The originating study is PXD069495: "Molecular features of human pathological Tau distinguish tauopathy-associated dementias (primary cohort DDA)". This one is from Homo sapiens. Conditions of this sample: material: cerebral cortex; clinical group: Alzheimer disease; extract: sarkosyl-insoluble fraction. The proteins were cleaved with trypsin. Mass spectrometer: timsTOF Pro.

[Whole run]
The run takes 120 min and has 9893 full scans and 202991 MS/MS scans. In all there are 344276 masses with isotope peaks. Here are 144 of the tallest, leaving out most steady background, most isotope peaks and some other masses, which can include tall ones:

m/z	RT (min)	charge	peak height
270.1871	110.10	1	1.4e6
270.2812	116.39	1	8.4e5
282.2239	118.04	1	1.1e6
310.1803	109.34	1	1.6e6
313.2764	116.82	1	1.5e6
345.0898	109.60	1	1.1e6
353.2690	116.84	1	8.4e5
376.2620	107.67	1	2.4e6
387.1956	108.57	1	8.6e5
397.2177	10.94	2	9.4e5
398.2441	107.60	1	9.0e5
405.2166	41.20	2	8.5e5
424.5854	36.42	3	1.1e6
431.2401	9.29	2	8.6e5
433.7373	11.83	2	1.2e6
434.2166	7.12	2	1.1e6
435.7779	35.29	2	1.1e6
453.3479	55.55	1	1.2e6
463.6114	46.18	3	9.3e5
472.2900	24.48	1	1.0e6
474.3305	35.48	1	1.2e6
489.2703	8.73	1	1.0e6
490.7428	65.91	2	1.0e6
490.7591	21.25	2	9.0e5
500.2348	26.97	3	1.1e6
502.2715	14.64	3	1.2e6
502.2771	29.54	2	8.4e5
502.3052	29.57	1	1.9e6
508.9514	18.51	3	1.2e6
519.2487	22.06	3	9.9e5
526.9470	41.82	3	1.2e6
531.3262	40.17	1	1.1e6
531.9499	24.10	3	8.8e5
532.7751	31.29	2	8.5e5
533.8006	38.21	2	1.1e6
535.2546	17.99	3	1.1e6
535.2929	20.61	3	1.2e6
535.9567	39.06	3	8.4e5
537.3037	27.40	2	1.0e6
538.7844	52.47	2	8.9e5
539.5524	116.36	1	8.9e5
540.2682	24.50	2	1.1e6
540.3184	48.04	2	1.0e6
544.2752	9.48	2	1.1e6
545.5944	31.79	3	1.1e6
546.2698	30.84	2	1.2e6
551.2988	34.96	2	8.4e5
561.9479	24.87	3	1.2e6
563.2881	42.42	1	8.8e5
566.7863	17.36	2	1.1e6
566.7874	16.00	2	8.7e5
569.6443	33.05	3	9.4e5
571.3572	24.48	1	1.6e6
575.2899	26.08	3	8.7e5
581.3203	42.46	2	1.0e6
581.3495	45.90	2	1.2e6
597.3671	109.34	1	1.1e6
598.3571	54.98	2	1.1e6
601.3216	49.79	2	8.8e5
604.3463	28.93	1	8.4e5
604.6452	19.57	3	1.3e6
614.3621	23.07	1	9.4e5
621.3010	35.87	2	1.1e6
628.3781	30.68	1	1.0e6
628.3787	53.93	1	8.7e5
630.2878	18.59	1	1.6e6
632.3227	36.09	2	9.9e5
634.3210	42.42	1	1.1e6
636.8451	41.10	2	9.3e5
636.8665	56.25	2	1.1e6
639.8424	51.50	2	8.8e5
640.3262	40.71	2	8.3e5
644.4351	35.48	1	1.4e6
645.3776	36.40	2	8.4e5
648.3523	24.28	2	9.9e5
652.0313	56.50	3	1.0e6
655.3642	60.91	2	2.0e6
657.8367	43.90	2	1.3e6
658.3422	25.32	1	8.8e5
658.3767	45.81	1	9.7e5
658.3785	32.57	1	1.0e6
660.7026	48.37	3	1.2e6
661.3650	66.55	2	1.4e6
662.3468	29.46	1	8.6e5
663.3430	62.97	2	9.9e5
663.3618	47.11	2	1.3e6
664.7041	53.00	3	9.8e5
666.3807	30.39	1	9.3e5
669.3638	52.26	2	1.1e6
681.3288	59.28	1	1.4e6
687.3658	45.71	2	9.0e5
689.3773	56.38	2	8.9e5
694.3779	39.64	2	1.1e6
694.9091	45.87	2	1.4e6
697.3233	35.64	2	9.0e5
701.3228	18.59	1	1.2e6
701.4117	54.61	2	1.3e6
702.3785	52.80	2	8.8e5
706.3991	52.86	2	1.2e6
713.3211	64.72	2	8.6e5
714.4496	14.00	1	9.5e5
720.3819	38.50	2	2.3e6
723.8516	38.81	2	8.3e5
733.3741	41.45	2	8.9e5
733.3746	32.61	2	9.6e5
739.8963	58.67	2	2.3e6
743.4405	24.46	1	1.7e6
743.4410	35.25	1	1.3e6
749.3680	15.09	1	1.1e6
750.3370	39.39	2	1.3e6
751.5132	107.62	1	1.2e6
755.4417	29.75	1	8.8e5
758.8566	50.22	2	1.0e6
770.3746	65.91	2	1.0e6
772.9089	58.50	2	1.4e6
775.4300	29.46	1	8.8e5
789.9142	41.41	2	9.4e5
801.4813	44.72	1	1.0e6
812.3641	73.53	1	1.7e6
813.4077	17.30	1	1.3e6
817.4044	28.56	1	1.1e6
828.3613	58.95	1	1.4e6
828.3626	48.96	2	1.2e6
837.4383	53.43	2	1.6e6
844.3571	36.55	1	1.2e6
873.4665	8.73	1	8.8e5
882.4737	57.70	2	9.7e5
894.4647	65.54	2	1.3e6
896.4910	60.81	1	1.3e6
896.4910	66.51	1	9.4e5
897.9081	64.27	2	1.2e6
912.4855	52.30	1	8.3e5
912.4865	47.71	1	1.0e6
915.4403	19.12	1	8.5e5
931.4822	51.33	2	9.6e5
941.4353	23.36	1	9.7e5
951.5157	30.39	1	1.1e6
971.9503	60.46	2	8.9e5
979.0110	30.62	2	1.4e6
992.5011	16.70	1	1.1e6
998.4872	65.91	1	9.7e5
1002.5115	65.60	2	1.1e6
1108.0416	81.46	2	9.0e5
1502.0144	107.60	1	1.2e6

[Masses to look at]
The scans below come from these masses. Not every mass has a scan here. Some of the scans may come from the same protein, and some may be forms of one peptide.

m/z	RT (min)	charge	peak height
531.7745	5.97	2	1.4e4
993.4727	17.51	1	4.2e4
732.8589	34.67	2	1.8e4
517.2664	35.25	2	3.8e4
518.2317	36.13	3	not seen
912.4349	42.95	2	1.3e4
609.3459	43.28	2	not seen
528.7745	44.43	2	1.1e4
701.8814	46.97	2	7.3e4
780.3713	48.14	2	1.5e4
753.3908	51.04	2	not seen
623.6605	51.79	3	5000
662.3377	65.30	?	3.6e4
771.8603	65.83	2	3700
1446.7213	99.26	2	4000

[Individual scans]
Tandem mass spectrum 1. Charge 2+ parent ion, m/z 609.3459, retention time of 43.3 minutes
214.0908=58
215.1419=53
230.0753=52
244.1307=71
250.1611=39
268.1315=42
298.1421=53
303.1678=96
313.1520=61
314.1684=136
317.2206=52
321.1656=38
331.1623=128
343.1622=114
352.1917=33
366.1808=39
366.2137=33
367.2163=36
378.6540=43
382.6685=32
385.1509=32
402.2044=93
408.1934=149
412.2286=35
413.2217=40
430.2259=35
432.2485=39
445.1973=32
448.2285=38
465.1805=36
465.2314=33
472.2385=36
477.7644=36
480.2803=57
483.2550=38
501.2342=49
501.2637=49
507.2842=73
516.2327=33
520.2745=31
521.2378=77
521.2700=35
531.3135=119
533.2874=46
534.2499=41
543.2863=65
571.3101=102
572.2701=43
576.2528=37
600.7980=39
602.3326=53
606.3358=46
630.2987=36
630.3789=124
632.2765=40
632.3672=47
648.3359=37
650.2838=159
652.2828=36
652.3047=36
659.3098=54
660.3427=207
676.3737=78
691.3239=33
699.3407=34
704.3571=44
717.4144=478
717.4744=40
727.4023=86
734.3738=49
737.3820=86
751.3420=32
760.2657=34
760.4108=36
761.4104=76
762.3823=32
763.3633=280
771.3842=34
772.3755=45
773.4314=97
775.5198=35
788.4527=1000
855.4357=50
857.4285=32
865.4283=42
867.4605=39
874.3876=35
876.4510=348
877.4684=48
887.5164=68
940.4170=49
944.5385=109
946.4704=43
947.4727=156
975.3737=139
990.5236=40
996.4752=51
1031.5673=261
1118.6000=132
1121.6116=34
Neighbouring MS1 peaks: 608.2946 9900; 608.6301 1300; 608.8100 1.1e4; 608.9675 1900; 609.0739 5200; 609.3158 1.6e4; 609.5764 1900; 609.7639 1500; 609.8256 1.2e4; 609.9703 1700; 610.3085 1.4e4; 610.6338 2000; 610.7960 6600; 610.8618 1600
Marked peaks: SGV internal (244.1307); a4 (303.1678); b4-H2O (313.1520); VVD internal (314.1684); y3 (317.2206); b4 (331.1623); b5 (430.2259); y4 (432.2485); b6-H2O (483.2550); b6 (501.2637); y11-H2O 2+ (507.2842); y5 (531.3135); y6 (630.3789); y7 (717.4144); y8 (788.4527); y9 (887.5164); y10 (944.5385); y11 (1031.5673); y12 (1118.6000)
Best hit: VSSGVASVVDVAK (99%)
Protein: Perilipin-4 (PLIN4, Q96Q06)

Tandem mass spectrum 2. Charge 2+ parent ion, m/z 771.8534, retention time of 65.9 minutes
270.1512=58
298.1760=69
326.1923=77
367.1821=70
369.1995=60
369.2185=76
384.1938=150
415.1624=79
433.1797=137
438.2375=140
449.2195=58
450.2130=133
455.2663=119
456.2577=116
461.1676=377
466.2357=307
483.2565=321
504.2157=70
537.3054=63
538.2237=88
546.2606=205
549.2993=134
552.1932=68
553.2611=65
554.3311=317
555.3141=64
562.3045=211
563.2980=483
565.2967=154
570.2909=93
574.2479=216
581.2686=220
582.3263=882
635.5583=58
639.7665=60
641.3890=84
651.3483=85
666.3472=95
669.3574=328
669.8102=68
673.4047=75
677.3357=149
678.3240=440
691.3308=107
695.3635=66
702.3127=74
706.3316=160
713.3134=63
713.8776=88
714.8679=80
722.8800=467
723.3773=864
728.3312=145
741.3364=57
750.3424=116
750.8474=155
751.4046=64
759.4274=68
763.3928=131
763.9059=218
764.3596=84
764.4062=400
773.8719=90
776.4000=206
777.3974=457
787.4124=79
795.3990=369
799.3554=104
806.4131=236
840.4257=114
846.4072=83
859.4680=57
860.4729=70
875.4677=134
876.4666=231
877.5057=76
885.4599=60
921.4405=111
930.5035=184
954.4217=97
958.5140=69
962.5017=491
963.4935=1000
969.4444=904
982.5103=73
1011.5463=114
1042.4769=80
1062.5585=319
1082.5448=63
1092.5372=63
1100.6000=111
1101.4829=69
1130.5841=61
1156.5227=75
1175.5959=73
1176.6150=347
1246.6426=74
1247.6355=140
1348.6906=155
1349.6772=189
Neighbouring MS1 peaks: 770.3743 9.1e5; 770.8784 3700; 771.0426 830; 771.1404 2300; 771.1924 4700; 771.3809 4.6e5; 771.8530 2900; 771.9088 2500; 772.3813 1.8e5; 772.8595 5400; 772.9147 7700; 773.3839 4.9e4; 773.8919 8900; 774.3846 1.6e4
Marked peaks: y3-NH3 (449.2195); b4 (461.1676); y3 (466.2357); b5 (574.2479); y4 (581.2686); y5-NH3 (677.3357); y6-H2O (777.3974); y6 (795.3990); y7 (969.4444); y8 (1082.5448)
Best hit: [-17.0265]-QGEYIC[+71.0371]TLDYQR (90%)
Protein: Actin-binding LIM protein 2 (ABLIM2, Q6H8Q1)

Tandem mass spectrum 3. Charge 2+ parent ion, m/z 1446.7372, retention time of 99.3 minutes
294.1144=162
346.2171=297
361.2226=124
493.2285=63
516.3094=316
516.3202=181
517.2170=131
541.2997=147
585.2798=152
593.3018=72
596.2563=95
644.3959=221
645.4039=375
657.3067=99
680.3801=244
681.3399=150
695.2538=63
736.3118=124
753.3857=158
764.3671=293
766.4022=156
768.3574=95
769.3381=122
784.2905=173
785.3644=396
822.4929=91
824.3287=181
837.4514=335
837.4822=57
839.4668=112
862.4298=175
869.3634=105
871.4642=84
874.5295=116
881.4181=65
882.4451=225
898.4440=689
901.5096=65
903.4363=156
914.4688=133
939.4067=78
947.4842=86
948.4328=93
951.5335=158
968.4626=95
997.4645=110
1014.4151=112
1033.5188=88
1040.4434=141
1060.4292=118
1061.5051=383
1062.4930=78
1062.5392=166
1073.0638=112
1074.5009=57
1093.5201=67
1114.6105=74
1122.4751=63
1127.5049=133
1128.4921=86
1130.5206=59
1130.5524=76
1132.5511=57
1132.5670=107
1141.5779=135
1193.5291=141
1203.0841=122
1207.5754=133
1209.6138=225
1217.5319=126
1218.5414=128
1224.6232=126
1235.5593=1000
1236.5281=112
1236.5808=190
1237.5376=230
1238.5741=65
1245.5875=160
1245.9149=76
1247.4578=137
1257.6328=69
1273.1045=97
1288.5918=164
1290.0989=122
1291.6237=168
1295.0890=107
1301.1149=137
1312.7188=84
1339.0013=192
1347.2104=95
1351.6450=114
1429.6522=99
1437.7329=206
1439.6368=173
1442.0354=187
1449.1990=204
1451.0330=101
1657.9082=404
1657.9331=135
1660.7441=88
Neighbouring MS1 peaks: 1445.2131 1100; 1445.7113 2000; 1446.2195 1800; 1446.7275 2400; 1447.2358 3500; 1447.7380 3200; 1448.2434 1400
Marked peaks: y5 (516.3094); b5 (541.2997); y7 (766.4022); b7 (785.3644); y8 (837.4514); b8-NH3 (881.4181); b8 (898.4440); a9 (1033.5188); b9 (1061.5051); b10-H2O (1217.5319); b10-NH3 (1218.5414); b10 (1235.5593); b12 (1429.6522); p-H2O 2+ (1437.7329); y16 (1657.9082)
Best hit: EAILNDEIYC[+71.0371]PPETAVLLASYAVQAK (90%)
Protein: Radixin (RDX, P35241)

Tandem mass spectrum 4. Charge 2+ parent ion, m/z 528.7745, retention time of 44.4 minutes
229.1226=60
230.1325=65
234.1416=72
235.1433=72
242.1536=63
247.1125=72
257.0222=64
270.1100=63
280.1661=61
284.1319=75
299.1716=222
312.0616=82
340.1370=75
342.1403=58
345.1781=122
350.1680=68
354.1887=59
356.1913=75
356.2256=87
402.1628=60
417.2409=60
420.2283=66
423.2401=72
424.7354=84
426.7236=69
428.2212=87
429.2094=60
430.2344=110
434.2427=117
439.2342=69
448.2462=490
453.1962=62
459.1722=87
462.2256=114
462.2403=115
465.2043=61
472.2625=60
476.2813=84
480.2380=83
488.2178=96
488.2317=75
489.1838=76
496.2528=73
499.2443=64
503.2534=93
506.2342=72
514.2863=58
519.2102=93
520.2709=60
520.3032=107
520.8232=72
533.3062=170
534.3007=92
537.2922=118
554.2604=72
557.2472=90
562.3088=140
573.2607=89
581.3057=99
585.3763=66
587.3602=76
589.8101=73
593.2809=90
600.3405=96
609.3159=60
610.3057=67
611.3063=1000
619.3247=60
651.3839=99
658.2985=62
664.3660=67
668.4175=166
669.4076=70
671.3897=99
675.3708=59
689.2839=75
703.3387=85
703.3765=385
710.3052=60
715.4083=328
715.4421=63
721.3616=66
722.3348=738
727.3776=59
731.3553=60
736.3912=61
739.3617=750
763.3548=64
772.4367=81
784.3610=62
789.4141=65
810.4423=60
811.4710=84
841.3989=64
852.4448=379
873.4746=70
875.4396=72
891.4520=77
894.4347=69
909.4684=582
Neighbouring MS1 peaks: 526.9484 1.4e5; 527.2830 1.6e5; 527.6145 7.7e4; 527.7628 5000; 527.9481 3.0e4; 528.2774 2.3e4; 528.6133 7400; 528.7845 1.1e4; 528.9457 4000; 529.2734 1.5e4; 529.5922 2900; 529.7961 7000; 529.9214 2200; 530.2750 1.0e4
Marked peaks: y2 (234.1416); GLQ internal (299.1716); y7 2+ (426.7236); b4-H2O (428.2212); b4-NH3 (429.2094); y4-H2O (430.2344); y4 (448.2462); y5 (611.3063); y6-H2O (721.3616); y6-NH3 (722.3348); y6 (739.3617); y7 (852.4448); y8-H2O (891.4520); y8 (909.4684)
Best hit: FGLQYVDSK (99%)
Protein: Radixin (RDX, P35241)

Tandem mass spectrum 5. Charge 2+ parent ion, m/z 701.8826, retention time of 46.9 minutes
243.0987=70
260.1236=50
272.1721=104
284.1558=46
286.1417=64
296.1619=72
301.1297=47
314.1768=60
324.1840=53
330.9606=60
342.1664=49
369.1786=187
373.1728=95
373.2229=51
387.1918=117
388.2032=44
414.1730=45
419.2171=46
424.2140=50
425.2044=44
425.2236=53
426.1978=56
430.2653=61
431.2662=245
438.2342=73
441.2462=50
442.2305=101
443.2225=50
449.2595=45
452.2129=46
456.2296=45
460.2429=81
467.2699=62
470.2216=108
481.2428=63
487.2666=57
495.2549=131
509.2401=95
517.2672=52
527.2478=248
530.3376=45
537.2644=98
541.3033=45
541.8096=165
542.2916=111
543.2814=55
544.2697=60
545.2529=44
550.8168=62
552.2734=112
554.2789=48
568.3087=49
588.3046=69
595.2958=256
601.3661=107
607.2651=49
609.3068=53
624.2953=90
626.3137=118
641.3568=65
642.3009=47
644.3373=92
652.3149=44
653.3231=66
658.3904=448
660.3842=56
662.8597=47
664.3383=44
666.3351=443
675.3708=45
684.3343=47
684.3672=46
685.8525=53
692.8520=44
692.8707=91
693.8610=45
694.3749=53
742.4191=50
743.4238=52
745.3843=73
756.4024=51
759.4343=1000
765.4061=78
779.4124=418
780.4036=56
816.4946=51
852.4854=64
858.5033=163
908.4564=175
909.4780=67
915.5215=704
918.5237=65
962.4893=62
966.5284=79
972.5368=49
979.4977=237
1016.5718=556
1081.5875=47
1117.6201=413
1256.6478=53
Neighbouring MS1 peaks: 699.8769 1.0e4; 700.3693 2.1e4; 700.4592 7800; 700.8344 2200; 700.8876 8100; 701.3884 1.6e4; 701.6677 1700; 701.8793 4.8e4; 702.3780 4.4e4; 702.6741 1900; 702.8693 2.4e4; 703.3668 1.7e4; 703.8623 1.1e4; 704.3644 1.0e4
Marked peaks: TTG internal (260.1236); b3 (286.1417); b4-H2O (369.1786); b4 (387.1918); y4 (431.2662); y10-H2O 2+ (449.2595); b5-H2O (470.2216); b6-H2O (527.2478); y5 (530.3376); b6 (545.2529); y6 (601.3661); b7-H2O (626.3137); y7-NH3 (641.3568); b7 (644.3373); y7 (658.3904); p-H2O 2+ (692.8707); y8-NH3 (742.4191); b8 (745.3843); y8 (759.4343); y9 (858.5033); y10 (915.5215); y11 (1016.5718); y12 (1117.6201); b14 (1256.6478)
Best hit: DAVTTGVTGAVNVAK (99%)
Protein: Perilipin-4 (PLIN4, Q96Q06)

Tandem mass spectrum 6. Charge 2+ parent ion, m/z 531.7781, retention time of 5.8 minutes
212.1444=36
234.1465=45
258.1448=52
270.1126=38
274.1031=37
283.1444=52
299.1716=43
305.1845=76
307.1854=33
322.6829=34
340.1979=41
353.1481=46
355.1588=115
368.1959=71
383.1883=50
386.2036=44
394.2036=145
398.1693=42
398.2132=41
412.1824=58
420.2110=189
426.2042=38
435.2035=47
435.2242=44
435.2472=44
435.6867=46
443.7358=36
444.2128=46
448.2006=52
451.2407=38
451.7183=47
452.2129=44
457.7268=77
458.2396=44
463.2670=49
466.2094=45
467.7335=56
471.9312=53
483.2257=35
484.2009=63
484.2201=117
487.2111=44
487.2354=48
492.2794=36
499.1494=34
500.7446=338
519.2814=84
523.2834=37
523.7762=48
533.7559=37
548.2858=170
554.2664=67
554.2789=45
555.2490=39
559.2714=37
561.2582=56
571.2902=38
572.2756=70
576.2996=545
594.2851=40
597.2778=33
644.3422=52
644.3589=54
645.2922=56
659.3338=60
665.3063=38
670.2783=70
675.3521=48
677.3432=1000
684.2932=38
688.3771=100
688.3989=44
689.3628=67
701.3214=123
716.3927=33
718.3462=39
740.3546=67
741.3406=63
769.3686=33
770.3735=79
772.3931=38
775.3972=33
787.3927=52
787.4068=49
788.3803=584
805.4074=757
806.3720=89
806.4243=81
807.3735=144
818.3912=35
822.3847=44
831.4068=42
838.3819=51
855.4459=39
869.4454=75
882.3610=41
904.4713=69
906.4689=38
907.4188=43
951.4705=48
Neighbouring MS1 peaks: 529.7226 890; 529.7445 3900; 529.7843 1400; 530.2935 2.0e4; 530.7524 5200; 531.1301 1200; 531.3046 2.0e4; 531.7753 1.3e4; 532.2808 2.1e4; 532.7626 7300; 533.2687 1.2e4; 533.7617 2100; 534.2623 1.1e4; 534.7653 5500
Marked peaks: y2 (234.1465); b3 (258.1448); DAS internal (274.1031); y3 (305.1845); b4-H2O (368.1959); b4 (386.2036); y8-H2O 2+ (394.2036); y4 (420.2110); y9-H2O 2+ (443.7358); y5 (519.2814); y6-NH3 (559.2714); y6 (576.2996); y7-H2O (659.3338); y7 (677.3432); b8-H2O (740.3546); b8-NH3 (741.3406); y8-H2O (787.3927); y8-NH3 (788.3803); y8 (805.4074); y9 (904.4713)
Best hit: GTVQTGVDASK (99%)
Protein: Perilipin-4 (PLIN4, Q96Q06)

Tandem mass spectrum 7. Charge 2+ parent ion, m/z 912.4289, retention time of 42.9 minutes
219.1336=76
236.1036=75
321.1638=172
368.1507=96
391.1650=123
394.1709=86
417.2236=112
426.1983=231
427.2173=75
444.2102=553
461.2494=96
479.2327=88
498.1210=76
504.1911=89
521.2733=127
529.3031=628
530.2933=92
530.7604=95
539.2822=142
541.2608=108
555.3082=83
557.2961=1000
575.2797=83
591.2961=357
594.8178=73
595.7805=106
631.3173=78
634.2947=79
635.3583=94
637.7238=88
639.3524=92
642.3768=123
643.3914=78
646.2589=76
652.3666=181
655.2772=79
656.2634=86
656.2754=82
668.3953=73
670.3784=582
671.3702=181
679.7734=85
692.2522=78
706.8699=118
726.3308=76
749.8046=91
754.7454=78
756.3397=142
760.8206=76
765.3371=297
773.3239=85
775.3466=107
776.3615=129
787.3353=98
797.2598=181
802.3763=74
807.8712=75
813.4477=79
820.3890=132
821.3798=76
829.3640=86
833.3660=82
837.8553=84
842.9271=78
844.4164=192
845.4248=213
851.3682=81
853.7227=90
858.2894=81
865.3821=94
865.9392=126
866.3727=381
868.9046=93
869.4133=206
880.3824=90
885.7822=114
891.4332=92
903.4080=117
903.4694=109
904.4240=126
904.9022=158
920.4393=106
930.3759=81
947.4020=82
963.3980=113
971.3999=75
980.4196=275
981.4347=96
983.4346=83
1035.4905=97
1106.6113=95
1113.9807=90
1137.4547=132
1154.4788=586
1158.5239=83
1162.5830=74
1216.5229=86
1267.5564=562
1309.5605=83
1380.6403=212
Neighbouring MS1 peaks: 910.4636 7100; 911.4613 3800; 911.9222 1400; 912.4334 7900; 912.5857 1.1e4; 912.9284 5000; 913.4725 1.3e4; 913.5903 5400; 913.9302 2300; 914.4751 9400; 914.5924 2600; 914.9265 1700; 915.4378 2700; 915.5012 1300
Marked peaks: y2 (321.1638); b5-H2O (426.1983); b5 (444.2102); b6-H2O (539.2822); b6 (557.2961); y5 (591.2961); y10 2+ (634.2947); b7-H2O (652.3666); b7 (670.3784); y12 2+ (726.3308); y6 (765.3371); y14 2+ (820.3890); b8 (844.4164); y7 (866.3727); y15 2+ (868.9046); p-H2O 2+ (903.4080); y8-NH3 (963.3980); y8 (980.4196); y9-NH3 (1137.4547); y9 (1154.4788); b11-NH3 (1216.5229); y10 (1267.5564); y11 (1380.6403)
Best hit: SPSTAILC[+71.0371]NTC[+71.0371]GNVC[+71.0371]K (99%)
Protein: Actin-binding LIM protein 2 (ABLIM2, Q6H8Q1)

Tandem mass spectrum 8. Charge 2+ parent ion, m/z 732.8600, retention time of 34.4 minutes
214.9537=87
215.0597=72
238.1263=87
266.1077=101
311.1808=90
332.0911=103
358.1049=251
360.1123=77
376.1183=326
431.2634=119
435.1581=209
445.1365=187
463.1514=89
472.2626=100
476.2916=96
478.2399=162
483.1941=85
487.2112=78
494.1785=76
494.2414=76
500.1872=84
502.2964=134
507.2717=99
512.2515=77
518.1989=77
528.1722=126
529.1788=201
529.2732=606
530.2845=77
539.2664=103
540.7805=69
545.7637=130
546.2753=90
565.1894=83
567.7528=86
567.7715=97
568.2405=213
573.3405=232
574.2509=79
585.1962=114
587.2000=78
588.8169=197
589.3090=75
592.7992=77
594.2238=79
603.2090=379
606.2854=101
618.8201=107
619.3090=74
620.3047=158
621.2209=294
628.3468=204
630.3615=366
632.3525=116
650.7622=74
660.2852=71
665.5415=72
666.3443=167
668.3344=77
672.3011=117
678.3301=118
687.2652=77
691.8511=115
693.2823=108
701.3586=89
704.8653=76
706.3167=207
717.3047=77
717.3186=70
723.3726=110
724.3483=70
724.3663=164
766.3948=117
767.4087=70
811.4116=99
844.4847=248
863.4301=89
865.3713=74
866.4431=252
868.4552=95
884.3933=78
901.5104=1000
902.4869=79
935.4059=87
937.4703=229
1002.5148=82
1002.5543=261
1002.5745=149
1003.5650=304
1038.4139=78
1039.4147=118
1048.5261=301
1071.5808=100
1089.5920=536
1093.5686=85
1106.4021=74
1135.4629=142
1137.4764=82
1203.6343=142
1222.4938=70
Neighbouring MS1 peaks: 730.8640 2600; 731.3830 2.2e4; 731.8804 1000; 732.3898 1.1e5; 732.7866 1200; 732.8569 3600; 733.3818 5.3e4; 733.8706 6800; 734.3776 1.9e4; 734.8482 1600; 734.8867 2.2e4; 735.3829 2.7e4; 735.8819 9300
Marked peaks: b3-H2O (358.1049); b3 (376.1183); y4 (431.2634); a4 (435.1581); b4-H2O (445.1365); b4 (463.1514); y5 (502.2964); y6 (573.3405); b6-H2O (603.2090); b6 (621.2209); y7 (630.3615); p-NH3 2+ (724.3483); y9 (844.4847); y10 (901.5104); y11 (1002.5543); y11 13C (1003.5650); y12-H2O (1071.5808); y12 (1089.5920)
Best hit: [+27.9949]-DTMSTGLTGAANVAK (85%); alternatively something else (15%)
Protein: Perilipin-4 (PLIN4, Q96Q06)

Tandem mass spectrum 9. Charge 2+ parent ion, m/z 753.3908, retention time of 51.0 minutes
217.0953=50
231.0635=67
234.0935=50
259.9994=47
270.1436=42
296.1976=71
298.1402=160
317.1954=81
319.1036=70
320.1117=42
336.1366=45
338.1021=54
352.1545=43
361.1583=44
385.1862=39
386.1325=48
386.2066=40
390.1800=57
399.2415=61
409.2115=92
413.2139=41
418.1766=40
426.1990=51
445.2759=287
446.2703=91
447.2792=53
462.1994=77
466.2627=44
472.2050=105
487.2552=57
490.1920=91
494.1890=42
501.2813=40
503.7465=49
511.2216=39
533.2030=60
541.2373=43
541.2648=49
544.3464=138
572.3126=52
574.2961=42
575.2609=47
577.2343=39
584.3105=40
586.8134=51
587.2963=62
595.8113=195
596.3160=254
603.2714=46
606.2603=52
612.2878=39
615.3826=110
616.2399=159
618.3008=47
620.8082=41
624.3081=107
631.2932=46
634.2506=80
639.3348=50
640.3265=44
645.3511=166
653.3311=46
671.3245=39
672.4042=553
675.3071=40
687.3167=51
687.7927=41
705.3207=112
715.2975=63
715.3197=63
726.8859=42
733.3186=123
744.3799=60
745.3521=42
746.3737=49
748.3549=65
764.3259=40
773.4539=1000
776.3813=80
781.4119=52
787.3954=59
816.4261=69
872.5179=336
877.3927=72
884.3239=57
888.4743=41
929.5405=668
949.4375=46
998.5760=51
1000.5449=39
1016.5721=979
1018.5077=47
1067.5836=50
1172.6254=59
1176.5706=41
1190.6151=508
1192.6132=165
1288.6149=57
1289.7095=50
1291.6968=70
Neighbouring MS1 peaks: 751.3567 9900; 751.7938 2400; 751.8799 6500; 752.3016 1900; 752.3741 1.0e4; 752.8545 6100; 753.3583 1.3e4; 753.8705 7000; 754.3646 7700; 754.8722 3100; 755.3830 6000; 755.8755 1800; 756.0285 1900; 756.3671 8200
Marked peaks: b3-H2O (298.1402); VC[+71.0371]SG internal (418.1766); y4 (445.2759); a4 (462.1994); b4 (490.1920); y5 (544.3464); b5 (577.2343); y12-H2O 2+ (586.8134); y12-NH3 2+ (587.2963); y12 2+ (595.8113); y12 2+ 13C (596.3160); y6 (615.3826); b6-H2O (616.2399); b6 (634.2506); y13 2+ (645.3511); y7 (672.4042); a7 (705.3207); b7-H2O (715.2975); b7 (733.3186); p-H2O 2+ (744.3799); y8 (773.4539); y9 (872.5179); y10 (929.5405); y11-H2O (998.5760); y11 (1016.5721); y12-H2O (1172.6254); y12 (1190.6151); b13 (1288.6149); y13 (1289.7095)
Best hit: N[+0.9840]TVC[+71.0371]SGVTGAVNLAK (99%)
Protein: Perilipin-4 (PLIN4, Q96Q06)

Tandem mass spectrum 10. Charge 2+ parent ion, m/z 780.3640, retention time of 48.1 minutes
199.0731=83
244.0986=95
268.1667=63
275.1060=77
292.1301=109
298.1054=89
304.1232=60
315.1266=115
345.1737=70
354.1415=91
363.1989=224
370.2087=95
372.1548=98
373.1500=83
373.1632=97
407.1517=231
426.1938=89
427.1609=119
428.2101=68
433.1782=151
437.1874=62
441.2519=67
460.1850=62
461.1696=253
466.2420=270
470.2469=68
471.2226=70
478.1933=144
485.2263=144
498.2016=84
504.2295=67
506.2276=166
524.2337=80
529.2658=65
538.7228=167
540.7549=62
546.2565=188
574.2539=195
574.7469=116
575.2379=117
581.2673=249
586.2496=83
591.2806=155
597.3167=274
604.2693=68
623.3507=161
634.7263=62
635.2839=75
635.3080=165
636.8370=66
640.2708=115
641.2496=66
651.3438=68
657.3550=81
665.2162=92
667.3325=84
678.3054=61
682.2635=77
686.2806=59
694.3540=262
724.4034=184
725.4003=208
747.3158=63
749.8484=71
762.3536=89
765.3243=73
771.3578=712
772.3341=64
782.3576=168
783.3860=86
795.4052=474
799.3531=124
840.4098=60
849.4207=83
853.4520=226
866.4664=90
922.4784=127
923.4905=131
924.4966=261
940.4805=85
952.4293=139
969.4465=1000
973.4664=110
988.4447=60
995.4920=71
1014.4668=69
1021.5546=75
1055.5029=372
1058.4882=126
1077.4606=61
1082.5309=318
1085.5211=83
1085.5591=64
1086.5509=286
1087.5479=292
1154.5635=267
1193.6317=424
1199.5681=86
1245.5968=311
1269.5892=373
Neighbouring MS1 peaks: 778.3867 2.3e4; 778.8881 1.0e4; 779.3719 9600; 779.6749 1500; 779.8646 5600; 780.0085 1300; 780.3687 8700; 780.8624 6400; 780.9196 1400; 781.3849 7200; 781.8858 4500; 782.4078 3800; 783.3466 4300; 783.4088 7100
Compared with scan 2, this peptide measures about 17.02 Da heavier. Recurring here: scan 2's y3, y4, y6, y7 and y8. Shifted by that mass: scan 2's b4 to 478.1933, b5 to 591.2806.
Marked peaks: b3-NH3 (298.1054); b3 (315.1266); b4-H2O (460.1850); b4-NH3 (461.1696); y3 (466.2420); b4 (478.1933); y7 2+ (485.2263); b5-NH3 (574.2539); y4 (581.2673); b5 (591.2806); y5 (694.3540); b6-H2O (747.3158); b6 (765.3243); p-H2O 2+ (771.3578); y6 (795.4052); y7-NH3 (952.4293); y7 (969.4465); b9-NH3 (1077.4606); y8 (1082.5309); y9 (1245.5968)
Best hit: QGEYIC[+71.0371]TLDYQR (99%)
Protein: Actin-binding LIM protein 2 (ABLIM2, Q6H8Q1)
Apparently also in the isolation window: ASSHSTDLMEAM[+15.9949]AM[+15.9949]GSVEASYK, charge 3, m/z 779.00; its peaks: y7 (783.3860); b8 (799.3531); y8 (840.4098); y10 (1058.4882)

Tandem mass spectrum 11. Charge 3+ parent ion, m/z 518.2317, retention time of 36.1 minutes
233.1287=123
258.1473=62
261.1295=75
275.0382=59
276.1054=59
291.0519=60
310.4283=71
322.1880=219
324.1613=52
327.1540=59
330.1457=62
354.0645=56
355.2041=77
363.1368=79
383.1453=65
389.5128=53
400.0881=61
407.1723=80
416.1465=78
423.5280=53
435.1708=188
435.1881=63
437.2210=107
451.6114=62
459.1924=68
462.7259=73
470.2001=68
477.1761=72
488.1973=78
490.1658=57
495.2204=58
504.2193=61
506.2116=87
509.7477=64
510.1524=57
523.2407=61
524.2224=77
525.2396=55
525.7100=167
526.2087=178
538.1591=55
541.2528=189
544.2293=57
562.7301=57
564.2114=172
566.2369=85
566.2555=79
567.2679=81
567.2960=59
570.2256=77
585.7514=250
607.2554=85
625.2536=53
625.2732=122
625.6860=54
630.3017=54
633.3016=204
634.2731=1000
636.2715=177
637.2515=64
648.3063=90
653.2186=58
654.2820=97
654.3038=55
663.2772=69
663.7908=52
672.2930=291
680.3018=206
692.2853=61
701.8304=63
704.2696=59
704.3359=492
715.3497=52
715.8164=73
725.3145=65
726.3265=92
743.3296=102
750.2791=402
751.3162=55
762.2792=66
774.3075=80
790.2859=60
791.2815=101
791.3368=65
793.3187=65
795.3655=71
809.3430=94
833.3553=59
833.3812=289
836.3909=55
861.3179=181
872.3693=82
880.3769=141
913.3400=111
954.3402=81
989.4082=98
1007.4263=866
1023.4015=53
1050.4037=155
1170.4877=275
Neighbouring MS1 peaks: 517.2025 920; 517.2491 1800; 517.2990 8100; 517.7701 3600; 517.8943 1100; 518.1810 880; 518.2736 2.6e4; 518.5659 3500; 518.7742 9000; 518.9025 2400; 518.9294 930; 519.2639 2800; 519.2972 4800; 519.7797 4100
Marked peaks: a3 (258.1473); y3 (355.2041); PYC[+71.0371] internal (435.1708); y8-H2O 2+ (495.2204); y8 2+ (504.2193); PYC[+71.0371]E internal (564.2114); y9 2+ (585.7514); y10-H2O 2+ (625.2732); y5 (633.3016); y10 2+ (634.2731); y6 (704.3359); PYC[+71.0371]EAD internal (750.2791); y7 (833.3812); y8-H2O (989.4082); y8 (1007.4263); y9 (1170.4877)
Best hit: DGLPYC[+71.0371]EADYHAK (99%)
Protein: Actin-binding LIM protein 2 (ABLIM2, Q6H8Q1)
Apparently also in the isolation window: QHAFGMAENEDFR, charge 3, m/z 517.90; its peaks: y2 (322.1880); b5 (541.2528); y4 (566.2555); b6 (672.2930); y5 (680.3018); b7 (743.3296); y6 (809.3430); b8 (872.3693); y7 (880.3769)

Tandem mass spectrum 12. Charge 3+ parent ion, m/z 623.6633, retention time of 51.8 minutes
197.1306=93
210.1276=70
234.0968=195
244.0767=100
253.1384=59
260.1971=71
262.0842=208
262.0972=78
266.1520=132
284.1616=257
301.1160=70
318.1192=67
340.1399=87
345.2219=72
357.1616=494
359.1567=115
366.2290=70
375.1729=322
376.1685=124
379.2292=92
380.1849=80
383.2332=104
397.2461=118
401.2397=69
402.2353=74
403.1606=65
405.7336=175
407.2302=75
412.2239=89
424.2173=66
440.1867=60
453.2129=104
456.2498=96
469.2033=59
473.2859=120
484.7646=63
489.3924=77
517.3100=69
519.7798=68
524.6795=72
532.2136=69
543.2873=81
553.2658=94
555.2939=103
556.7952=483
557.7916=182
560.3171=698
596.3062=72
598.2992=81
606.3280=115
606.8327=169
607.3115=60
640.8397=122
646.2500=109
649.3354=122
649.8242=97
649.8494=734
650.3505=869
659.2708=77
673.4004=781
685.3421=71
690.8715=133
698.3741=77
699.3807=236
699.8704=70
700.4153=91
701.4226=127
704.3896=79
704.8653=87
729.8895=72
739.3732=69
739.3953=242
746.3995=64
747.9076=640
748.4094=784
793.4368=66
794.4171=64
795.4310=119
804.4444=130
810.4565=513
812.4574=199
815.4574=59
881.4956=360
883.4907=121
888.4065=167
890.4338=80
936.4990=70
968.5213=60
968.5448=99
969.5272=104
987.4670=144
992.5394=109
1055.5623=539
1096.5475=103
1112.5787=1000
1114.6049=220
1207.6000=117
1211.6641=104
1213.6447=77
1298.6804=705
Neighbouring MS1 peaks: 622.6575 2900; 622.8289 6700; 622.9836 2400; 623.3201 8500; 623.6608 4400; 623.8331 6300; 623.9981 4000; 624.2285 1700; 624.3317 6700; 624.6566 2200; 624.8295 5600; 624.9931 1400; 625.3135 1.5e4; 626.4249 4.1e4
Marked peaks: PV internal (197.1306); b2-H2O (244.0767); b2 (262.0842); PVS-H2O internal (266.1520); PVS internal (284.1616); y3 (345.2219); b3-H2O (357.1616); b3 (375.1729); SLPV internal (397.2461); y7 2+ (405.7336); y4-NH3 (456.2498); y4 (473.2859); y9 2+ (484.7646); y10-NH3 2+ (519.7798); y5-NH3 (543.2873); y11 2+ (556.7952); y5 (560.3171); y12 2+ (606.3280); y12 2+ 13C (606.8327); y13-H2O 2+ (640.8397); y13 2+ (649.8494); y13 2+ 13C (650.3505); y6 (673.4004); y14-NH3 2+ (690.8715); y14 2+ (699.3807); b7-H2O (739.3732); y15-NH3 2+ (739.3953); y15 2+ (747.9076); y15 2+ 13C (748.4094); y7-NH3 (793.4368); y16-H2O 2+ (795.4310); y16 2+ (804.4444); y7 (810.4565); y8 (881.4956); y9 (968.5213); y10 (1055.5623); y11 (1112.5787); y12 (1211.6641); y13 (1298.6804)
Best hit: C[+71.0371]SLPVSVGSSAHLSQGLR (99%)
Protein: Actin-binding LIM protein 2 (ABLIM2, Q6H8Q1)

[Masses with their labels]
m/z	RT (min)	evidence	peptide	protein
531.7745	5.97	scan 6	GTVQTGVDASK	PLIN4
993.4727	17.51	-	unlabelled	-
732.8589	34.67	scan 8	[+27.9949]-DTMSTGLTGAANVAK	PLIN4
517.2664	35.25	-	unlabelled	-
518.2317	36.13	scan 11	DGLPYC[+71.0371]EADYHAK	ABLIM2
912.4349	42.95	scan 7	SPSTAILC[+71.0371]NTC[+71.0371]GNVC[+71.0371]K	ABLIM2
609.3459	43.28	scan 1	VSSGVASVVDVAK	PLIN4
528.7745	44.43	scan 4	FGLQYVDSK	RDX
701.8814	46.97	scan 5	DAVTTGVTGAVNVAK	PLIN4
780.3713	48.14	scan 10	QGEYIC[+71.0371]TLDYQR	ABLIM2
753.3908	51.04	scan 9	N[+0.9840]TVC[+71.0371]SGVTGAVNLAK	PLIN4
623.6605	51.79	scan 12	C[+71.0371]SLPVSVGSSAHLSQGLR	ABLIM2
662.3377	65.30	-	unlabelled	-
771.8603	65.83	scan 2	[-17.0265]-QGEYIC[+71.0371]TLDYQR	ABLIM2
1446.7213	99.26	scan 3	EAILNDEIYC[+71.0371]PPETAVLLASYAVQAK	RDX

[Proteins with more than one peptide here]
- Scans 1, 5, 6, 8 and 9: 5 peptides of Perilipin-4 (PLIN4, Q96Q06). These scans cover residues 106-118, 368-382, 401-415 and 962-987 of its 1371 residues.
- Scans 2, 7, 10, 11 and 12: 4 peptides of Actin-binding LIM protein 2 (ABLIM2, Q6H8Q1). These scans cover residues 17-32, 66-77, 134-151 and 195-207 of its 611 residues.
- Scans 3 and 4: 2 peptides of Radixin (RDX, P35241). These scans cover residues 45-53 and 108-133 of its 583 residues.